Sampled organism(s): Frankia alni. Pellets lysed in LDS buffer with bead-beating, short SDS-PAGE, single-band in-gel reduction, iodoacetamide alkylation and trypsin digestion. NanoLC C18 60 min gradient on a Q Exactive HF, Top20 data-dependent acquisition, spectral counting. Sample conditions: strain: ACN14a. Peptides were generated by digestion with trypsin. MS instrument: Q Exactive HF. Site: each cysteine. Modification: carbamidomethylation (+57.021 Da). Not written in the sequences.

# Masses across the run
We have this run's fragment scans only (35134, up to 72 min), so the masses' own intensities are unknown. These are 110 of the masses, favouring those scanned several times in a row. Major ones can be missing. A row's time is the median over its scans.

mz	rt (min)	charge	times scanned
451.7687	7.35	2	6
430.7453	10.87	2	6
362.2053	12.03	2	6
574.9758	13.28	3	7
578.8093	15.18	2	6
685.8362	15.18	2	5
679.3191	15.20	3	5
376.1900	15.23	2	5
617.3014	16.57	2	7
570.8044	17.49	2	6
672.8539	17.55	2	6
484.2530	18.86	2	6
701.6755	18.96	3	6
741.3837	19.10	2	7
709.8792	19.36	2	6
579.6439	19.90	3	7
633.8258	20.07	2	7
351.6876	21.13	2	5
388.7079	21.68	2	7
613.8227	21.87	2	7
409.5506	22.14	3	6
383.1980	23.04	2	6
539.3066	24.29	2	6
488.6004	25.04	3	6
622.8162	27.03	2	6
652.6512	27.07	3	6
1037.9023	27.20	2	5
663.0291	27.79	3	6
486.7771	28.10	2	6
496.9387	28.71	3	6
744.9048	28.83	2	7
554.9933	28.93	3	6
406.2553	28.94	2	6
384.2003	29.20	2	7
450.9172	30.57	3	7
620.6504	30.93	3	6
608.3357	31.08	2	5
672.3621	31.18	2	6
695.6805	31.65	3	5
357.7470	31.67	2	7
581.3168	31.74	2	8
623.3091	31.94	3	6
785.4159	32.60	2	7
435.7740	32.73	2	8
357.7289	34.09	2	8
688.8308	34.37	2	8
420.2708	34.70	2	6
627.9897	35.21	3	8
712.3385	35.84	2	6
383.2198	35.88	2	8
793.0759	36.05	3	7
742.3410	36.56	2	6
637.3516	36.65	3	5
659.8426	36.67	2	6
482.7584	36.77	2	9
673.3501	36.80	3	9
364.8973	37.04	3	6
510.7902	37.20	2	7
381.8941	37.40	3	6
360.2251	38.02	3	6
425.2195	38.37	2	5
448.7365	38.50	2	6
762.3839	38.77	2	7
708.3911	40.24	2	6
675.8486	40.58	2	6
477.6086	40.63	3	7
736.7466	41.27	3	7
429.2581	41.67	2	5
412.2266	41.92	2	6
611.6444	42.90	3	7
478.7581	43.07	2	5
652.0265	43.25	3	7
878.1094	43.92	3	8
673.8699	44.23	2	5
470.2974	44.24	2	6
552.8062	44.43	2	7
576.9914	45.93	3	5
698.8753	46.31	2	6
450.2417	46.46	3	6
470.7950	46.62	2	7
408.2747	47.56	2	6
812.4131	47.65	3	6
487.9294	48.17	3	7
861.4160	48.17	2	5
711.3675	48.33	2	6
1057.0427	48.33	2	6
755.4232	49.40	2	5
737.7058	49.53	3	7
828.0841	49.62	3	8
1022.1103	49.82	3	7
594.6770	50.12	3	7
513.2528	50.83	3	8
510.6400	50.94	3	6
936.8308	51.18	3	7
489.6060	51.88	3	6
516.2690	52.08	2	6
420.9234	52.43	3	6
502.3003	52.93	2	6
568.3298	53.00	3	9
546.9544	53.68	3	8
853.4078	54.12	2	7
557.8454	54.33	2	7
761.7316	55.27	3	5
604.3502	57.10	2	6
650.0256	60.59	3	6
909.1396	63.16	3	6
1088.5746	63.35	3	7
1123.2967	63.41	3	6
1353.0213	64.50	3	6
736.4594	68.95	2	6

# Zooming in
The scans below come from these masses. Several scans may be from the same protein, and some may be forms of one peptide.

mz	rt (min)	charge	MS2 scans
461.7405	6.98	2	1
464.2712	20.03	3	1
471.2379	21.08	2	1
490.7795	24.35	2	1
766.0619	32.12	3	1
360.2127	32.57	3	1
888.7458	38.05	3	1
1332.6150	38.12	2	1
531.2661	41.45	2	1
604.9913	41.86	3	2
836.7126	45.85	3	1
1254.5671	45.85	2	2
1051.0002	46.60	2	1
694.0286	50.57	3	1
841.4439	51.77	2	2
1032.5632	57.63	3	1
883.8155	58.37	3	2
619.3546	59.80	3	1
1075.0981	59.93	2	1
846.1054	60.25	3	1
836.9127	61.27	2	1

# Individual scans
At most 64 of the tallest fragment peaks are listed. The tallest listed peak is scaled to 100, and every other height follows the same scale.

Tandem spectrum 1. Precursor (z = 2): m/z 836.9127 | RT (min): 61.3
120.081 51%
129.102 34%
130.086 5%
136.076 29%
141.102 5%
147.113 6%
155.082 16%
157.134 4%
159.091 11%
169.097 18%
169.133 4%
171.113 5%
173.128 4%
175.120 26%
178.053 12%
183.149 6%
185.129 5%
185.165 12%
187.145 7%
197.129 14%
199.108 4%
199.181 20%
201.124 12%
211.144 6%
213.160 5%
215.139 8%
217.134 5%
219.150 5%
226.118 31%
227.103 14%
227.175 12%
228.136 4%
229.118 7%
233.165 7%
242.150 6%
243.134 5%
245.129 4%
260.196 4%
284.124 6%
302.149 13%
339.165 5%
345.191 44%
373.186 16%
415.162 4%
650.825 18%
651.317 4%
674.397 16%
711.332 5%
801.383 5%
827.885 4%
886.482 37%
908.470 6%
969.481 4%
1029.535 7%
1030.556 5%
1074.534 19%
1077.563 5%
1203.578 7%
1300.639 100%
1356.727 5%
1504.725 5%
Fragment ions: {"imm. F": 120.081, "a2": 141.102, "int. PG": 155.082, "int. LA-28": 157.134, "b2": 169.097, "y1": 175.120, "int. LA": 185.129, "int. PE-28": 199.108, "int. DL-28": 201.124, "int. FP-28": 217.134, "b3": 226.118, "int. PE": 227.103, "int. DL": 229.118, "int. FP": 245.129, "int. PEG": 284.124, "int. PGF": 302.149, "a4": 345.191, "b4": 373.186, "int. PEGM": 415.162, "y12(2+)": 650.825, "y6": 674.397, "y15(2+)": 801.383, "y8": 886.482, "y10": 1074.534, "y11": 1203.578, "y12": 1300.639, "y14": 1504.725}
Ranked matches:
1. APGFPEGMPDLAALMR, 99%
Protein: Signal recognition particle protein (ffh, Q0RDP1)

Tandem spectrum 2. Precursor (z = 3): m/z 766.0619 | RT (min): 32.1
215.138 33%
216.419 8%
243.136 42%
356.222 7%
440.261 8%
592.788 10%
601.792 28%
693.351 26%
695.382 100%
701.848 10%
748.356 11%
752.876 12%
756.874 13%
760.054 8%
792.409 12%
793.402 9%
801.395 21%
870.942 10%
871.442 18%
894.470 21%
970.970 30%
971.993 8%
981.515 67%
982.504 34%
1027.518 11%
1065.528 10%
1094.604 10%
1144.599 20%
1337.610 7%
Fragment ions: {"a2": 215.138, "b2": 243.136, "b3": 356.222, "y4": 440.261, "b11-18(2+)": 592.788, "b11(2+)": 601.792, "b6": 693.351, "y7": 695.382, "b13(2+)": 701.848, "y15(2+)": 752.876, "b14-18(2+)": 756.874, "p-18(3+)": 760.054, "b15-18(2+)": 792.409, "y16-18(2+)": 793.402, "b15(2+)": 801.395, "y17(2+)": 870.942, "y17(2+) iso1": 871.442, "y9": 894.470, "y19(2+)": 970.970, "y10": 981.515, "y20(2+)": 1027.518, "b10": 1065.528, "y11": 1094.604}
Ranked matches:
1. ELIAEHVGTDHLSQAPASPAPR, 99%
Protein: [acyl-carrier-protein] S-malonyltransferase (FRAAL5668, Q0RE14)

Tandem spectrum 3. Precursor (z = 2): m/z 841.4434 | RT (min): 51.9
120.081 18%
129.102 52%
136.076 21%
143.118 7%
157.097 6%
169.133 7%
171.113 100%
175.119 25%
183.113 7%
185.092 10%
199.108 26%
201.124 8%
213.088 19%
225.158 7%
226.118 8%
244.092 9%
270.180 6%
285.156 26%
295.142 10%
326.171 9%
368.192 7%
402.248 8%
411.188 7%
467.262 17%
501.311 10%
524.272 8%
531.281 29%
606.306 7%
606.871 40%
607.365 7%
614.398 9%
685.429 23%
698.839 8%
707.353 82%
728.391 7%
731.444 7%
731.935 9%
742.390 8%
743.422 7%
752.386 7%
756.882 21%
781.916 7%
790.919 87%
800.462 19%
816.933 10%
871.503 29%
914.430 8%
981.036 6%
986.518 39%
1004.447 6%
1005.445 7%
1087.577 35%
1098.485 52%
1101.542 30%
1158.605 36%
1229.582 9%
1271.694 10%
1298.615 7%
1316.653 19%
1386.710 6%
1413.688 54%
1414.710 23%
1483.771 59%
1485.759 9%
Fragment ions: {"a2": 171.113, "b2": 199.108, "int. LVG": 270.180, "int. PDL": 326.171, "y4": 402.248, "b4": 411.188, "y5": 501.311, "b5": 524.272, "y6": 614.398, "y7": 685.429, "y15(2+)": 742.390, "y16-18(2+)": 781.916, "y16(2+)": 790.919, "y9": 871.503, "y10": 986.518, "y11": 1087.577, "y12": 1158.605, "y13": 1271.694, "y14": 1386.710, "y15": 1483.771}
Ranked matches:
1. TPPDLATDDAALVGVRA, 95%
Protein: [acyl-carrier-protein] S-malonyltransferase (FRAAL5668, Q0RE14)

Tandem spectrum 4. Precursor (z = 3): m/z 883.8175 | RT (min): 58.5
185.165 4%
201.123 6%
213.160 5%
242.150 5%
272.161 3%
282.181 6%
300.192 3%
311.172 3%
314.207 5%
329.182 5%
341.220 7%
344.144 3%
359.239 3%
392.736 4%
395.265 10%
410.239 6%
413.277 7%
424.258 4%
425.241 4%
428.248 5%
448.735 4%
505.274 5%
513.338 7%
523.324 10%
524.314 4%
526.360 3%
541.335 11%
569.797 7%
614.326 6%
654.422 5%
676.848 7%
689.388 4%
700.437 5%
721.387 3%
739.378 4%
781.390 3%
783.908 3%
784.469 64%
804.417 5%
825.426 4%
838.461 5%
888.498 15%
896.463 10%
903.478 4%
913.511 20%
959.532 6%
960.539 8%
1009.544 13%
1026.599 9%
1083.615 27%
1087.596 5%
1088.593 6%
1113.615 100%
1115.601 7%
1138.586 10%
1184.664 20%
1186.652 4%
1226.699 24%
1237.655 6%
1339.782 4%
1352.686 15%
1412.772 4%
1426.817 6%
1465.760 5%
Fragment ions: {"int. VL-28": 185.165, "int. VL": 213.160, "int. ITG": 272.161, "int. GTAV": 329.182, "int. EVD": 344.144, "y3": 359.239, "y8(2+)": 392.736, "b9(2+)": 448.735, "b10(2+)": 505.274, "b11(2+)": 569.797, "b6": 614.326, "b13(2+)": 676.848, "b15(2+)": 783.908, "y8": 784.469, "b8": 825.426, "b9": 896.463, "y9": 913.511, "b10": 1009.544, "y10": 1026.599, "y11": 1083.615, "b11": 1138.586, "y12": 1184.664, "b12": 1237.655, "b13": 1352.686, "y14": 1412.772, "b14": 1465.760}
Ranked matches:
1. ADASRLPNAIEVDITGLEPGTAVLAR, 90%
Protein: Large ribosomal subunit protein bL25 (rplY, Q0RCD5)

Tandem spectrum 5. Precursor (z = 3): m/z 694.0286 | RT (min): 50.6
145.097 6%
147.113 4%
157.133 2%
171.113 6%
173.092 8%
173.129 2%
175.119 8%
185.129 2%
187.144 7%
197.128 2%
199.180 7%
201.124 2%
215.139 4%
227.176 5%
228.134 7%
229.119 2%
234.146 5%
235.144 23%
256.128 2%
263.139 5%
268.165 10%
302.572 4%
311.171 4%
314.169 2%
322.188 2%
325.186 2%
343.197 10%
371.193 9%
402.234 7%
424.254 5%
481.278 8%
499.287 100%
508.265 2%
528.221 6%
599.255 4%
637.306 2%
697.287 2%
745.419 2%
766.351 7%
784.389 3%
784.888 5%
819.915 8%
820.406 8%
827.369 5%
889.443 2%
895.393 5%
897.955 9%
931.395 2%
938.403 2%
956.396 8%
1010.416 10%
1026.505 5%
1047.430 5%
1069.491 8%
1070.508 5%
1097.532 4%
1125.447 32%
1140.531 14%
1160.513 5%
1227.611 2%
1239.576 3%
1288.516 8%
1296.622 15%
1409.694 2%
Fragment ions: nothing assigned
Ranked matches: no confident match

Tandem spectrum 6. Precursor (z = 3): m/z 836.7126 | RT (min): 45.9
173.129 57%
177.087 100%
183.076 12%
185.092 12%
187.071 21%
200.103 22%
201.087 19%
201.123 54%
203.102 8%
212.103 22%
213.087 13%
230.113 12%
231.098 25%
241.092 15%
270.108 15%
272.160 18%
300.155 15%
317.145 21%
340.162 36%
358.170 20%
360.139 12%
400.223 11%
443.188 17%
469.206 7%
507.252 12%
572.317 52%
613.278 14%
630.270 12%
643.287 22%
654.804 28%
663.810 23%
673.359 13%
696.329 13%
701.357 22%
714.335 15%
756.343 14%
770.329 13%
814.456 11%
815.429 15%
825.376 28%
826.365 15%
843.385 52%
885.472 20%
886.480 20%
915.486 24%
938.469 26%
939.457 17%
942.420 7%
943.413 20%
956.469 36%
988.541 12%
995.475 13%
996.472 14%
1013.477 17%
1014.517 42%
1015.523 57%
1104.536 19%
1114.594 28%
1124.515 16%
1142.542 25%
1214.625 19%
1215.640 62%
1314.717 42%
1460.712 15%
Fragment ions: {"a2": 173.129, "y2": 177.087, "int. AGA": 200.103, "b2": 201.123, "y3-18": 230.113, "b3": 272.160, "int. ELG": 300.155, "y4-18": 317.145, "int. TEE": 360.139, "b4": 400.223, "int. AQQD": 443.188, "b7-18": 696.329, "b7": 714.335, "b8-18": 825.376, "b8-17": 826.365, "b8": 843.385, "b9": 956.469, "b10-18": 995.475, "b10-17": 996.472, "b11-18": 1124.515, "b11": 1142.542}
Ranked matches:
1. TVAQQDAELGETTEATEEAGAASASA, 90%
Protein: Large ribosomal subunit protein bL25 (rplY, Q0RCD5)

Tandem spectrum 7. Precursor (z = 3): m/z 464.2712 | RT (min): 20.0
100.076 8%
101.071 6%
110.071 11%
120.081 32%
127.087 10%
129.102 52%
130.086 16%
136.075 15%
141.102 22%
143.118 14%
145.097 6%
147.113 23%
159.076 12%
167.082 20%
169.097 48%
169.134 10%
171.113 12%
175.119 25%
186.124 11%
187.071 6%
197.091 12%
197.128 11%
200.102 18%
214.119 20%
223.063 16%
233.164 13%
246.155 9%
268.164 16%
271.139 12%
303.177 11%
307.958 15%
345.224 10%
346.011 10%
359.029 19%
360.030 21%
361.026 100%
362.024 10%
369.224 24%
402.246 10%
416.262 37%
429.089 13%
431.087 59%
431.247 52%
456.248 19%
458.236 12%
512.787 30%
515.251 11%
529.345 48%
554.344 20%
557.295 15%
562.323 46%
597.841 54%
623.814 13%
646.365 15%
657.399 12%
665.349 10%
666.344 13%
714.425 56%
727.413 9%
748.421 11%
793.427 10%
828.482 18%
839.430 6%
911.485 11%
Fragment ions: {"imm. H": 110.071, "imm. Y": 136.075, "a2": 169.134, "y1": 175.119, "b2": 197.128, "b3": 268.164, "y3": 369.224, "y12(3+)": 431.247, "y8(2+)": 456.248, "y9(2+)": 512.787, "y5": 554.344, "y10(2+)": 562.323, "y11(2+)": 597.841, "y12(2+)": 646.365, "y7": 748.421, "y8": 911.485}
Ranked matches:
1. VPAVLYGHGKPPR, 99%
Protein: Large ribosomal subunit protein bL25 (rplY, Q0RCD5)

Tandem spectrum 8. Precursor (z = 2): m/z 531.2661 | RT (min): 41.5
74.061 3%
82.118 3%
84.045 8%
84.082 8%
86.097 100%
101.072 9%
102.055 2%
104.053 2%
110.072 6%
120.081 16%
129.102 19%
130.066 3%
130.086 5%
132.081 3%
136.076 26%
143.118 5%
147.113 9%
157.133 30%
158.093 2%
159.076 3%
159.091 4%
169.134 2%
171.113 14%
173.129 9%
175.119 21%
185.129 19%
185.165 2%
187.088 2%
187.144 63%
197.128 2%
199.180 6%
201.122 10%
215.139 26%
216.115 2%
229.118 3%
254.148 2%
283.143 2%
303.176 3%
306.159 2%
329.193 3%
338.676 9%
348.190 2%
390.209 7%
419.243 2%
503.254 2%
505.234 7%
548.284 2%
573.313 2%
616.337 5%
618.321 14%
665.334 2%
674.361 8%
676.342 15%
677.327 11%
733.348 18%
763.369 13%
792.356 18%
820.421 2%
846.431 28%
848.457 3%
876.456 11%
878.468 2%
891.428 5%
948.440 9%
Fragment ions: {"imm. E-18": 84.045, "imm. L/I": 86.097, "imm. E": 102.055, "imm. M": 104.053, "a2": 143.118, "y1-17": 158.093, "b2": 171.113, "y1": 175.119, "y2": 306.159, "y3": 419.243, "y4": 548.284, "y5": 677.327, "y6": 792.356, "y7": 891.428, "y8": 948.440}
Ranked matches:
1. LGVDEELMR, 99%
Protein: Signal recognition particle protein (ffh, Q0RDP1)
Probable second peptide in the scan: TLLDIDNTR (2+), giving b2 215.139, y3 390.209, y4 505.234, y5 618.321, y6 733.348, y7 846.431

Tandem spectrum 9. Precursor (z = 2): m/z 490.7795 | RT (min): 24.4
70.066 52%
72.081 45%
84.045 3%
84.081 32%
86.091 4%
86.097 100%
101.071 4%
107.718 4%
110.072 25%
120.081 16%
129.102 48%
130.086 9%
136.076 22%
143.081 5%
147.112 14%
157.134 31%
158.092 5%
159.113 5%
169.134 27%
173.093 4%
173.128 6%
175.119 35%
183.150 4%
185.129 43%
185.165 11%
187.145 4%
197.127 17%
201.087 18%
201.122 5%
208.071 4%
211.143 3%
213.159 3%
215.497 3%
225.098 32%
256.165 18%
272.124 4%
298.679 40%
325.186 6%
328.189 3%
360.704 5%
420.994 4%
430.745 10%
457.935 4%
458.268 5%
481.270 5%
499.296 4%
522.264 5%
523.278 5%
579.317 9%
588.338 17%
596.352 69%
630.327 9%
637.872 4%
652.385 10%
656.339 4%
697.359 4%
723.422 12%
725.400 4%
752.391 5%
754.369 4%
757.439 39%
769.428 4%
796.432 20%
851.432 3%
Fragment ions: {"imm. P": 70.066, "imm. V": 72.081, "imm. E-18": 84.045, "imm. L/I": 86.097, "int. AA": 143.081, "a2": 157.134, "y1-17": 158.092, "int. AE-28": 173.093, "y1": 175.119, "b2": 185.129, "int. AE": 201.087, "b3": 256.165, "int. AAE": 272.124, "y6(2+)": 298.679, "int. PAGV": 325.186, "y5": 499.296, "b6": 579.317, "y6": 596.352, "y7": 725.400, "y8": 796.432}
Ranked matches:
1. LAAEPPAGVR, 98%
Protein: [acyl-carrier-protein] S-malonyltransferase (FRAAL5668, Q0RE14)

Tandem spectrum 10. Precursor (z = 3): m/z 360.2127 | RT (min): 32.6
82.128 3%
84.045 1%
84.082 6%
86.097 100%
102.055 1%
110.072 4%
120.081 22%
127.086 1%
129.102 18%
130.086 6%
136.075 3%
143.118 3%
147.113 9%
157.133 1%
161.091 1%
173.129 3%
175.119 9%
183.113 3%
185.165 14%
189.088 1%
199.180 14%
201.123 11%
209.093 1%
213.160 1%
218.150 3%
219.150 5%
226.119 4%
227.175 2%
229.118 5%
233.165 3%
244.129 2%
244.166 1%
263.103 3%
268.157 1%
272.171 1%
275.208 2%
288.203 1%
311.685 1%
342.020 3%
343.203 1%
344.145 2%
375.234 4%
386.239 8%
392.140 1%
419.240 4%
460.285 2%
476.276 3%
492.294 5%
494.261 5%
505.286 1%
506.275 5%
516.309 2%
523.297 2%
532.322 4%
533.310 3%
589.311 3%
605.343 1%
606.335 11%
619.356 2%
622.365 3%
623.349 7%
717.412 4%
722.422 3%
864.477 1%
Fragment ions: {"imm. K-17": 84.082, "imm. L/I": 86.097, "imm. F": 120.081, "int. TS-28": 161.091, "y1": 175.119, "int. TS": 189.088, "a2": 201.123, "b2": 229.118, "int. DK": 244.129, "y2": 288.203, "y3": 375.234, "y5-18": 605.343, "y5": 623.349, "y6": 722.422}
Ranked matches:
1. LDKVFTSLR, 99%
Protein: Signal recognition particle protein (ffh, Q0RDP1)

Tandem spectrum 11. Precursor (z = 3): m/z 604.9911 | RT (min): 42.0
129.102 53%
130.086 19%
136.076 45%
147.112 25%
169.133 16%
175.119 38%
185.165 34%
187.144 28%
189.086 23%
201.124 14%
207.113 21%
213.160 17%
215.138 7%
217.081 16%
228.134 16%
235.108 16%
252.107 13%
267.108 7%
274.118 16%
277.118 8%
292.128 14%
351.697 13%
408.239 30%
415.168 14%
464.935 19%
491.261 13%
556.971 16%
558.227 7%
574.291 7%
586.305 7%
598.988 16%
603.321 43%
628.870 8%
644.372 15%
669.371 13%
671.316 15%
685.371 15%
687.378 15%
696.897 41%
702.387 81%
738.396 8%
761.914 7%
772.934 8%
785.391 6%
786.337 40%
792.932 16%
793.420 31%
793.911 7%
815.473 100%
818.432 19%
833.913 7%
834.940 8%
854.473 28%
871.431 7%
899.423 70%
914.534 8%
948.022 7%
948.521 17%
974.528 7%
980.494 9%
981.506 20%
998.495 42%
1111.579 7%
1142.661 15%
Fragment ions: {"y1-18": 129.102, "y1-17": 130.086, "y1": 147.112, "int. LV-28": 185.165, "int. SF-28": 207.113, "int. LV": 213.160, "int. SF": 235.108, "int. EH": 267.108, "b3-18": 274.118, "int. FE": 277.118, "b3": 292.128, "y6(2+)": 351.697, "y7(2+)": 408.239, "y14(3+)": 556.971, "b5": 558.227, "p-18(3+)": 598.988, "y5": 603.321, "b6": 671.316, "y6-17": 685.371, "y12(2+)": 696.897, "y6": 702.387, "b7": 786.337, "y7": 815.473, "a8": 871.431, "b8": 899.423, "y8": 914.534, "b9-18": 980.494, "b9": 998.495, "b10": 1111.579, "y10": 1142.661}
Ranked matches:
1. GSFEHIDLVLVNRGEK, 99%
Protein: Large ribosomal subunit protein bL25 (rplY, Q0RCD5)

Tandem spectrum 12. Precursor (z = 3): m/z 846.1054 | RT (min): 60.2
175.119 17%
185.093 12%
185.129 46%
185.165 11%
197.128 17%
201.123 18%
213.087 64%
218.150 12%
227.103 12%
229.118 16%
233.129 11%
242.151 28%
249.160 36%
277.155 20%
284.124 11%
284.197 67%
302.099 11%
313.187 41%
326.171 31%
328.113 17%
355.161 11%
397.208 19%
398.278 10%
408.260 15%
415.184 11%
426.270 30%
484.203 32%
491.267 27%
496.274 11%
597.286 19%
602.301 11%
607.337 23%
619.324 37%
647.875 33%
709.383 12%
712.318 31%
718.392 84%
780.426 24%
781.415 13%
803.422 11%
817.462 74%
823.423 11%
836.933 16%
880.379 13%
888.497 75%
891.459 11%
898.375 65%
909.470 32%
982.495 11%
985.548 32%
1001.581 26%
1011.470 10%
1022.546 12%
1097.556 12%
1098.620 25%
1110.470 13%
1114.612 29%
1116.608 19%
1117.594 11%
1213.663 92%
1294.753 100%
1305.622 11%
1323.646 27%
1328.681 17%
Fragment ions: {"int. DP-28": 185.093, "int. LA": 185.129, "y2-17": 201.123, "int. DP": 213.087, "y2": 218.150, "int. PE": 227.103, "int. LD": 229.118, "b2": 242.151, "int. PEG": 284.124, "int. LAV": 284.197, "int. DAD": 302.099, "b3": 313.187, "int. PDL": 326.171, "int. DPD": 328.113, "int. PEGA": 355.161, "int. LPEG": 397.208, "a4": 398.278, "b4-18": 408.260, "int. LDAD": 415.184, "b4": 426.270, "int. PEGAE": 484.203, "y4": 491.267, "int. PDLAV": 496.274, "int. PEGAEL": 597.286, "y5-17": 602.301, "y11(2+)": 607.337, "y5": 619.324, "b7": 709.383, "y6": 718.392, "b8": 780.426, "y23(3+)": 803.422, "y7": 817.462, "y8": 888.497, "b9-18": 891.459, "b9": 909.470, "y9": 1001.581, "b10": 1022.546, "y10": 1116.608, "y11": 1213.663, "b13-18": 1305.622, "b13": 1323.646, "y12": 1328.681}
Ranked matches:
1. QLALPEGAELDADPDLAVVQCLAK, 99%
Protein: Large ribosomal subunit protein bL25 (rplY, Q0RCD5)

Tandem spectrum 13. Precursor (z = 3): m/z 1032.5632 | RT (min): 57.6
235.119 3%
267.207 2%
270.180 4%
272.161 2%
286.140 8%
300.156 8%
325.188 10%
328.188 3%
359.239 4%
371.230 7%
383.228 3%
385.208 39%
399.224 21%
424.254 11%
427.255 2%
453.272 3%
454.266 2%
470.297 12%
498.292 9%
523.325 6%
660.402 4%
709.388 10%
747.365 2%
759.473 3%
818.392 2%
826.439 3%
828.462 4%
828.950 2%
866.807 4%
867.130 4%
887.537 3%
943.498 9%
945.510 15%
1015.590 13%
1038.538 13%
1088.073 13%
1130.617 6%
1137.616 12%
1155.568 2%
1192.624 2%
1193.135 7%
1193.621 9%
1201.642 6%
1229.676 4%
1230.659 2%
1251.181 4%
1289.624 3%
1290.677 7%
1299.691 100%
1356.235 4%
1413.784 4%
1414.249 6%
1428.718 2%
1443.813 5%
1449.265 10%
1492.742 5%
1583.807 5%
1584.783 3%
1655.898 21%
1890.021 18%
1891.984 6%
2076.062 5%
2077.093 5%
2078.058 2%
Fragment ions: {"int. PH": 235.119, "b3": 270.180, "int. SIA": 272.161, "int. VAD": 286.140, "int. ADI": 300.156, "int. PVQ": 325.188, "int. LVD": 328.188, "y3": 359.239, "y7-18(2+)": 371.230, "b4": 385.208, "int. VADI": 399.224, "int. PVQV": 424.254, "a5": 470.297, "b5": 498.292, "int. PVQVV": 523.325, "y6": 660.402, "y7": 759.473, "y15(2+)": 828.462, "y8": 887.537, "y17(2+)": 945.510, "y9": 1015.590, "y19(2+)": 1038.538, "y20(2+)": 1088.073, "y10": 1130.617, "y21(2+)": 1137.616, "y22-18(2+)": 1192.624, "y22-17(2+)": 1193.135, "y22(2+)": 1201.642, "y11": 1229.676, "y23(2+)": 1251.181, "y24-18(2+)": 1290.677, "y24(2+)": 1299.691, "y25(2+)": 1356.235, "y13": 1443.813, "y27(2+)": 1449.265, "y15": 1655.898, "y17": 1890.021, "y19": 2076.062}
Ranked matches:
1. VVADIPVQVVGEPHPDTLVDQQVTSIALR, 99%
Protein: Large ribosomal subunit protein bL25 (rplY, Q0RCD5)

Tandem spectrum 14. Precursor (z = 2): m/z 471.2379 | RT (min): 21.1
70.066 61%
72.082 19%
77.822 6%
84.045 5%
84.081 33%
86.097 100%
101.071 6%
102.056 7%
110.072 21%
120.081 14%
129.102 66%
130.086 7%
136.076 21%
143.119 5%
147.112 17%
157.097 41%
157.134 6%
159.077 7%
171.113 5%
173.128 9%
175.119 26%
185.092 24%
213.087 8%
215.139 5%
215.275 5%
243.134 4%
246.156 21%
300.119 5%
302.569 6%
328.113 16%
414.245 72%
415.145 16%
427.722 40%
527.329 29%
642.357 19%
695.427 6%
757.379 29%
Fragment ions: {"imm. P": 70.066, "imm. L/I": 86.097, "a2": 157.097, "y1": 175.119, "b2": 185.092, "int. PD": 213.087, "y2": 246.156, "b3": 300.119, "int. PDD": 328.113, "y4": 414.245, "b4": 415.145, "y8(2+)": 427.722, "y5": 527.329, "y6": 642.357, "y7": 757.379}
Ranked matches:
1. SPDDLPAAR, 99%
Protein: [acyl-carrier-protein] S-malonyltransferase (FRAAL5668, Q0RE14)

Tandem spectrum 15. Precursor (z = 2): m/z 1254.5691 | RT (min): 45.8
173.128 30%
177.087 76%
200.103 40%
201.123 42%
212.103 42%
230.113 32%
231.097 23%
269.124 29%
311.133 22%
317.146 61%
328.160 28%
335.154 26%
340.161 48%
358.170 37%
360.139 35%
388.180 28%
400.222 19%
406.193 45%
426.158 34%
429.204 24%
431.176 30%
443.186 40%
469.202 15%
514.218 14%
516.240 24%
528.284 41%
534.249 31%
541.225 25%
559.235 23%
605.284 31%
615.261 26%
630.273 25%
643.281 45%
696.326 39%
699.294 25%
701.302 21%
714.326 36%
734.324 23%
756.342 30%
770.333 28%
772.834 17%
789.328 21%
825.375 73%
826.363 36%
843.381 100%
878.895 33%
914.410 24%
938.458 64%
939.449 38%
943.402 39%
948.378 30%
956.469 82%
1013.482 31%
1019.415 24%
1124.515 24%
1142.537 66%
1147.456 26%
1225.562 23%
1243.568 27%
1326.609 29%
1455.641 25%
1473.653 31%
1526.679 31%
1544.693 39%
The same neutral mass as scan 6, at another charge and at about the same time. The peaks in common include that scan's b2, b4, b8, b9, b11 and y2.
Fragment ions: {"a2": 173.128, "y2": 177.087, "int. AQ": 200.103, "b2": 201.123, "y3-18": 230.113, "int. ET": 231.097, "y4-18": 317.146, "int. AQQ": 328.160, "y4": 335.154, "int. TEE": 360.139, "y5-18": 388.180, "b4": 400.222, "y5": 406.193, "int. EATE": 431.176, "int. AQQD": 443.186, "y7-18": 516.240, "b5": 528.284, "y7": 534.249, "y8": 605.284, "b7-18": 696.326, "y9": 734.324, "b8-18": 825.375, "b8-17": 826.363, "b8": 843.381, "b9-18": 938.458, "b9-17": 939.449, "b9": 956.469, "b10": 1013.482, "b11-18": 1124.515, "b11": 1142.537, "b12-18": 1225.562, "b12": 1243.568, "b13-18": 1326.609, "b14-18": 1455.641, "b14": 1473.653, "b15-18": 1526.679, "b15": 1544.693}
Ranked matches:
1. TVAQQDAELGETTEATEEAGAASASA, 99%
Protein: Large ribosomal subunit protein bL25 (rplY, Q0RCD5)

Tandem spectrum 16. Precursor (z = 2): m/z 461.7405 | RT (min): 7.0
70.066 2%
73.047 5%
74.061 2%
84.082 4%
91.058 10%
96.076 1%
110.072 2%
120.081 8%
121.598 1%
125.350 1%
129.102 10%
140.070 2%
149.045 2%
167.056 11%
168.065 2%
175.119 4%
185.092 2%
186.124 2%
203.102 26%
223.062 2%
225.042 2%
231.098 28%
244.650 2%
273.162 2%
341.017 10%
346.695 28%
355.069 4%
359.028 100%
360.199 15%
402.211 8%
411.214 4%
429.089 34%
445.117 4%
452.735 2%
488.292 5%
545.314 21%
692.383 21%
Fragment ions: {"a1": 74.061, "imm. K-17": 84.082, "imm. F": 120.081, "y1": 175.119, "int. GK": 186.124, "a2": 203.102, "b2": 231.098, "y5(2+)": 244.650, "y6(2+)": 273.162, "y7(2+)": 346.695, "y4": 360.199, "y8-18(2+)": 402.211, "y8(2+)": 411.214, "p-18(2+)": 452.735, "y5": 488.292, "y6": 545.314, "y7": 692.383}
Ranked matches:
1. TEFGKGGAR, 95%
Protein: Large ribosomal subunit protein bL25 (rplY, Q0RCD5)

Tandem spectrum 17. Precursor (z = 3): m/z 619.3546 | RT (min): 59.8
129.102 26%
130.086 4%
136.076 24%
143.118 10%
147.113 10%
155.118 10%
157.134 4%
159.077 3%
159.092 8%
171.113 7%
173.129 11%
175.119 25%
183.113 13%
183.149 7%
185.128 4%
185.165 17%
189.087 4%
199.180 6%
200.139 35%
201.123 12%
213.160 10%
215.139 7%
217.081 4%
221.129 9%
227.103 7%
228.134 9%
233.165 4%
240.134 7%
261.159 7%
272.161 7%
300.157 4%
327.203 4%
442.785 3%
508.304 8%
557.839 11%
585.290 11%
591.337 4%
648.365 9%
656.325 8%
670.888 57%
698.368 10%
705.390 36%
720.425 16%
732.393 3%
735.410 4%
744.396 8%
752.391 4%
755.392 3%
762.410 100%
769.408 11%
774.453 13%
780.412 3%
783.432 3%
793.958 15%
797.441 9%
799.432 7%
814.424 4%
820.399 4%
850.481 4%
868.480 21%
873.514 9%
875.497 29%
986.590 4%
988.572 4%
Fragment ions: {"int. VA-28": 143.118, "int. AI-28": 157.134, "int. GT": 159.077, "int. VA": 171.113, "y1": 175.119, "int. AI": 185.128, "a2": 185.165, "b2": 213.160, "int. TL": 215.139, "int. LGG": 228.134, "b3": 327.203, "b5": 585.290, "y6": 648.365, "b6": 698.368, "y7": 705.390, "y8-18": 744.396, "y8": 762.410, "b7-17": 780.412, "b7": 797.441, "b8": 868.480, "y9": 875.497, "y10": 988.572}
Ranked matches:
1. IVNEELVAILGGGTTTLR, 99%
Protein: Signal recognition particle protein (ffh, Q0RDP1)

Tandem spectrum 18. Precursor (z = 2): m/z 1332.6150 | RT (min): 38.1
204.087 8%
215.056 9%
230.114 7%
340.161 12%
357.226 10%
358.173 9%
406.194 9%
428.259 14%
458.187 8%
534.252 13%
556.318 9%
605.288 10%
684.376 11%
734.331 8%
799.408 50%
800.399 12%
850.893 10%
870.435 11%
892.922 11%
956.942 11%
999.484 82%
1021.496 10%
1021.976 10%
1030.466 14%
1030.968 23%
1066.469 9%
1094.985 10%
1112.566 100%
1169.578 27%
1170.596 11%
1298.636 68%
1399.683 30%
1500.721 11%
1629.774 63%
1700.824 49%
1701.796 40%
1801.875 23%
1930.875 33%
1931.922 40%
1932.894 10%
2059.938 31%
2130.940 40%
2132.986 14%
Compared with scan 15, the neutral mass is about 156.09 Da heavier. Shared peaks include that scan's y5, y7, y8 and y9. Moved by the same mass: that scan's b4 to 556.318 (b5 here), b5 to 684.376 (b6 here), b8 to 999.484 (b9 here), b9 to 1112.566 (b10 here), b10 to 1169.578 (b11 here).
Fragment ions: {"y3-18": 230.114, "b3": 357.226, "y5": 406.194, "b4": 428.259, "y7": 534.252, "b5": 556.318, "y8": 605.288, "b6": 684.376, "y9": 734.331, "b7": 799.408, "b16(2+)": 850.893, "b8": 870.435, "b17-17(2+)": 892.922, "b18-18(2+)": 956.942, "b9": 999.484, "b19-17(2+)": 1021.976, "b19(2+)": 1030.466, "b19(2+) iso1": 1030.968, "b10": 1112.566, "b11": 1169.578, "b12": 1298.636, "b13": 1399.683, "b14": 1500.721, "b15": 1629.774, "b16": 1700.824, "b17": 1801.875, "b18": 1930.875, "b19": 2059.938, "b20": 2130.940}
Ranked matches:
1. RTVAQQDAELGETTEATEEAGAASASA, 99%
Protein: Large ribosomal subunit protein bL25 (rplY, Q0RCD5)

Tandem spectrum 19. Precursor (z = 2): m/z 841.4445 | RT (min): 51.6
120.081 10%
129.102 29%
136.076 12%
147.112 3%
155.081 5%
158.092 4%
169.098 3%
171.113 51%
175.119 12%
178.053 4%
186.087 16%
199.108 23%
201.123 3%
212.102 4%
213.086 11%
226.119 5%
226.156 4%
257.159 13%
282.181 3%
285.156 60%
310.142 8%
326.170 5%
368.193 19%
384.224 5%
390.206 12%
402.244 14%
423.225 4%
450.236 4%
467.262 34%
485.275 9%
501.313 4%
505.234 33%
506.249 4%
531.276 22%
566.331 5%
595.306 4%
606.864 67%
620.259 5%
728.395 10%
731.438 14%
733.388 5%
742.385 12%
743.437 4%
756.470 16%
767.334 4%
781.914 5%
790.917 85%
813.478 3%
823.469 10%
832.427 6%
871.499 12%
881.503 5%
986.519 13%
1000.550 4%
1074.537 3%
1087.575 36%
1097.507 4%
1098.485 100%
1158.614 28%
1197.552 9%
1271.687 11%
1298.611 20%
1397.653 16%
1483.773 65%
Same precursor as scan 3 and at about the same time. The peaks in common include scan 3's y9, y10, y11, y12, y13, y15, y15(2+) and y16(2+).
Fragment ions: {"a2": 171.113, "b2": 199.108, "int. PPD": 310.142, "int. PDL": 326.170, "y4": 402.244, "int. PPDL": 423.225, "y5": 501.313, "b6": 595.306, "y15-18(2+)": 733.388, "y15(2+)": 742.385, "y8": 756.470, "y16-18(2+)": 781.914, "y16(2+)": 790.917, "p-18(2+)": 832.427, "y9": 871.499, "y10": 986.519, "y11": 1087.575, "y12": 1158.614, "y13": 1271.687, "y15": 1483.773}
Ranked matches:
1. TPPDLATDDAALVGVRA, 99%
Protein: [acyl-carrier-protein] S-malonyltransferase (FRAAL5668, Q0RE14)

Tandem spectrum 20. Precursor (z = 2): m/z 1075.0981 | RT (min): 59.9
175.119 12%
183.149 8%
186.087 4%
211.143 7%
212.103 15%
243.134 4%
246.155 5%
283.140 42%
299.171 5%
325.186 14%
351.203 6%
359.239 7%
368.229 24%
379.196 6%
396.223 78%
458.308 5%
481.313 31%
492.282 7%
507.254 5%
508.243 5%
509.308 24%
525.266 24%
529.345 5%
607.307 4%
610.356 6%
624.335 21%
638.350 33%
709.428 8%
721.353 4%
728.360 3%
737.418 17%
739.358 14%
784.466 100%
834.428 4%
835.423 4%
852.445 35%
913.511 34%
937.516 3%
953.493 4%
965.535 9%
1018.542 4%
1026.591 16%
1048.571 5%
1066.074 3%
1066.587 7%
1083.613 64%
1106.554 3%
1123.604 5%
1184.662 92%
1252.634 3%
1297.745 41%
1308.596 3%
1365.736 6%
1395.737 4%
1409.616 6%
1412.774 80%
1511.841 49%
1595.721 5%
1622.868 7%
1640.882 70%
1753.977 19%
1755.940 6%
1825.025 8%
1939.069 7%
Against scan 4, the neutral mass is about 500.25 Da lighter. The peaks in common include that scan's y3, y8, y9, y10, y11, y12 and y14. Shifted by that mass: that scan's b8 to 325.186 (b3 here), b9 to 396.223 (b4 here), b10 to 509.308 (b5 here), b11 to 638.350 (b6 here), b12 to 737.418 (b7 here).
Fragment ions: {"y1": 175.119, "a2": 183.149, "int. NA": 186.087, "b2": 211.143, "int. PN": 212.103, "int. IE": 243.134, "y2": 246.155, "int. PNA": 283.140, "int. NAI": 299.171, "b3": 325.186, "y3": 359.239, "a4": 368.229, "b4-17": 379.196, "b4": 396.223, "y4": 458.308, "a5": 481.313, "b5-17": 492.282, "b5": 509.308, "int. PNAIE": 525.266, "y5": 529.345, "a6": 610.356, "int. PNAIEV": 624.335, "b6": 638.350, "a7": 709.428, "b7": 737.418, "y8": 784.466, "b8-18": 834.428, "b8-17": 835.423, "b8": 852.445, "y9": 913.511, "b9": 965.535, "y10": 1026.591, "b10-18": 1048.571, "y11": 1083.613, "b11": 1123.604, "y12": 1184.662, "y13": 1297.745, "b13": 1365.736, "y14-17": 1395.737, "y14": 1412.774, "y15": 1511.841, "y16-18": 1622.868, "y16": 1640.882, "y17": 1753.977}
Ranked matches:
1. LPNAIEVDITGLEPGTAVLAR, 99%
Protein: Large ribosomal subunit protein bL25 (rplY, Q0RCD5)

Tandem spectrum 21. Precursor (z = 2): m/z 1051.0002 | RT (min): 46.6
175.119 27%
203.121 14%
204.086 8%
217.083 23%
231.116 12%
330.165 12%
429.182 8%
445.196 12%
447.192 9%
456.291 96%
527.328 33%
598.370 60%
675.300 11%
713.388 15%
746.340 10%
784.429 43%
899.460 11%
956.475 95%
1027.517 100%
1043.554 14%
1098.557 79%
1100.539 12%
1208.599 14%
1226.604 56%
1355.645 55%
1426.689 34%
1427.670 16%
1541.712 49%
Fragment ions: {"y1": 175.119, "a2": 203.121, "int. SE": 217.083, "b2": 231.116, "int. SEL": 330.165, "b4-18": 429.182, "b4": 447.192, "y4": 456.291, "y5": 527.328, "y6": 598.370, "b6": 675.300, "y7": 713.388, "b7": 746.340, "y8": 784.429, "y9": 899.460, "y10": 956.475, "y11": 1027.517, "y12": 1098.557, "y13-18": 1208.599, "y13": 1226.604, "y14": 1355.645, "y15": 1426.689, "y16": 1541.712}
Ranked matches:
1. MVSELDAEQAAGDADAAPALR, 99%
Protein: Leucine-binding protein domain-containing protein (FRAAL5631, Q0RE48)

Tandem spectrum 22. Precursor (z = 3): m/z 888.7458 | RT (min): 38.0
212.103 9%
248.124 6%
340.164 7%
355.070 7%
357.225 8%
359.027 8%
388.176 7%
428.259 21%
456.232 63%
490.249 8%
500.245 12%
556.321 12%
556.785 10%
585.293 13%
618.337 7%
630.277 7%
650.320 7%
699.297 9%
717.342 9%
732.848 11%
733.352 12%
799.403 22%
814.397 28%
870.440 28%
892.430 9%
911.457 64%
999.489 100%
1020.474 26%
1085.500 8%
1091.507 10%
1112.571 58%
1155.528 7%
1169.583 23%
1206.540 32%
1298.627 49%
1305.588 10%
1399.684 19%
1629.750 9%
The same neutral mass as scan 18, at another charge and at about the same time. Recurring here: that scan's b7, b8, b9, b10, b11, b12, b13 and b15.
Fragment ions: {"y3": 248.124, "b3": 357.225, "y5-18": 388.176, "b4": 428.259, "b9(2+)": 500.245, "b5": 556.321, "b10(2+)": 556.785, "b11(2+)": 585.293, "b7": 799.403, "b8": 870.440, "b17-18(2+)": 892.430, "b9": 999.489, "b21-18(2+)": 1085.500, "b10": 1112.571, "b11": 1169.583, "b12": 1298.627, "b13": 1399.684, "b15": 1629.750}
Ranked matches:
1. RTVAQQDAELGETTEATEEAGAASASA, 90%
Protein: Large ribosomal subunit protein bL25 (rplY, Q0RCD5)
Probable second peptide in the scan: TGWQVDAGTEDWKER (2+), giving y4 618.337, y8 1020.474, y9 1091.507, y10 1206.540

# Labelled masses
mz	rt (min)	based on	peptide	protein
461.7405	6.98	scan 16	TEFGKGGAR	rplY
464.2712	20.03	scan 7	VPAVLYGHGKPPR	rplY
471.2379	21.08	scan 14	SPDDLPAAR	[acyl-carrier-protein] S-malonyltransferase (Q0RE14)
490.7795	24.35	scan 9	LAAEPPAGVR	[acyl-carrier-protein] S-malonyltransferase (Q0RE14)
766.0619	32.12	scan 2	ELIAEHVGTDHLSQAPASPAPR	[acyl-carrier-protein] S-malonyltransferase (Q0RE14)
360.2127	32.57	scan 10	LDKVFTSLR	ffh
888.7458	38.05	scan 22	RTVAQQDAELGETTEATEEAGAASASA	rplY
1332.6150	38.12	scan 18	RTVAQQDAELGETTEATEEAGAASASA	rplY
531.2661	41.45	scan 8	LGVDEELMR	ffh
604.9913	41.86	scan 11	GSFEHIDLVLVNRGEK	rplY
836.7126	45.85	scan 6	TVAQQDAELGETTEATEEAGAASASA	rplY
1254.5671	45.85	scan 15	TVAQQDAELGETTEATEEAGAASASA	rplY
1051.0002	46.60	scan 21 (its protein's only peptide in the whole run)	MVSELDAEQAAGDADAAPALR	Leucine-binding protein domain-containing protein (Q0RE48) (rests on one peptide)
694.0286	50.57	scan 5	not assigned	-
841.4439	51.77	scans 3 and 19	TPPDLATDDAALVGVRA	[acyl-carrier-protein] S-malonyltransferase (Q0RE14)
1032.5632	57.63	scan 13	VVADIPVQVVGEPHPDTLVDQQVTSIALR	rplY
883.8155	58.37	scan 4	ADASRLPNAIEVDITGLEPGTAVLAR	rplY
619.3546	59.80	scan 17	IVNEELVAILGGGTTTLR	ffh
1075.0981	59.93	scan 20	LPNAIEVDITGLEPGTAVLAR	rplY
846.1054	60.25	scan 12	QLALPEGAELDADPDLAVVQCLAK	rplY
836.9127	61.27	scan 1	APGFPEGMPDLAALMR	ffh

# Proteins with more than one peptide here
- Scans 1, 8, 10 and 17: 4 peptides of Signal recognition particle protein (ffh, Q0RDP1). These scans cover residues 9-17, 77-94, 197-205 and 485-500 of its 517 residues.
- Scans 2, 3, 9, 14 and 19: 4 peptides of [acyl-carrier-protein] S-malonyltransferase (FRAAL5668, Q0RE14). These scans cover residues 176-185 and 294-341 of its 341 residues.
- Scans 4, 6, 7, 11, 12, 13, 15, 16, 18, 20 and 22: 9 peptides of Large ribosomal subunit protein bL25 (rplY, Q0RCD5). These scans cover residues 24-32, 40-52 and 98-219 of its 219 residues.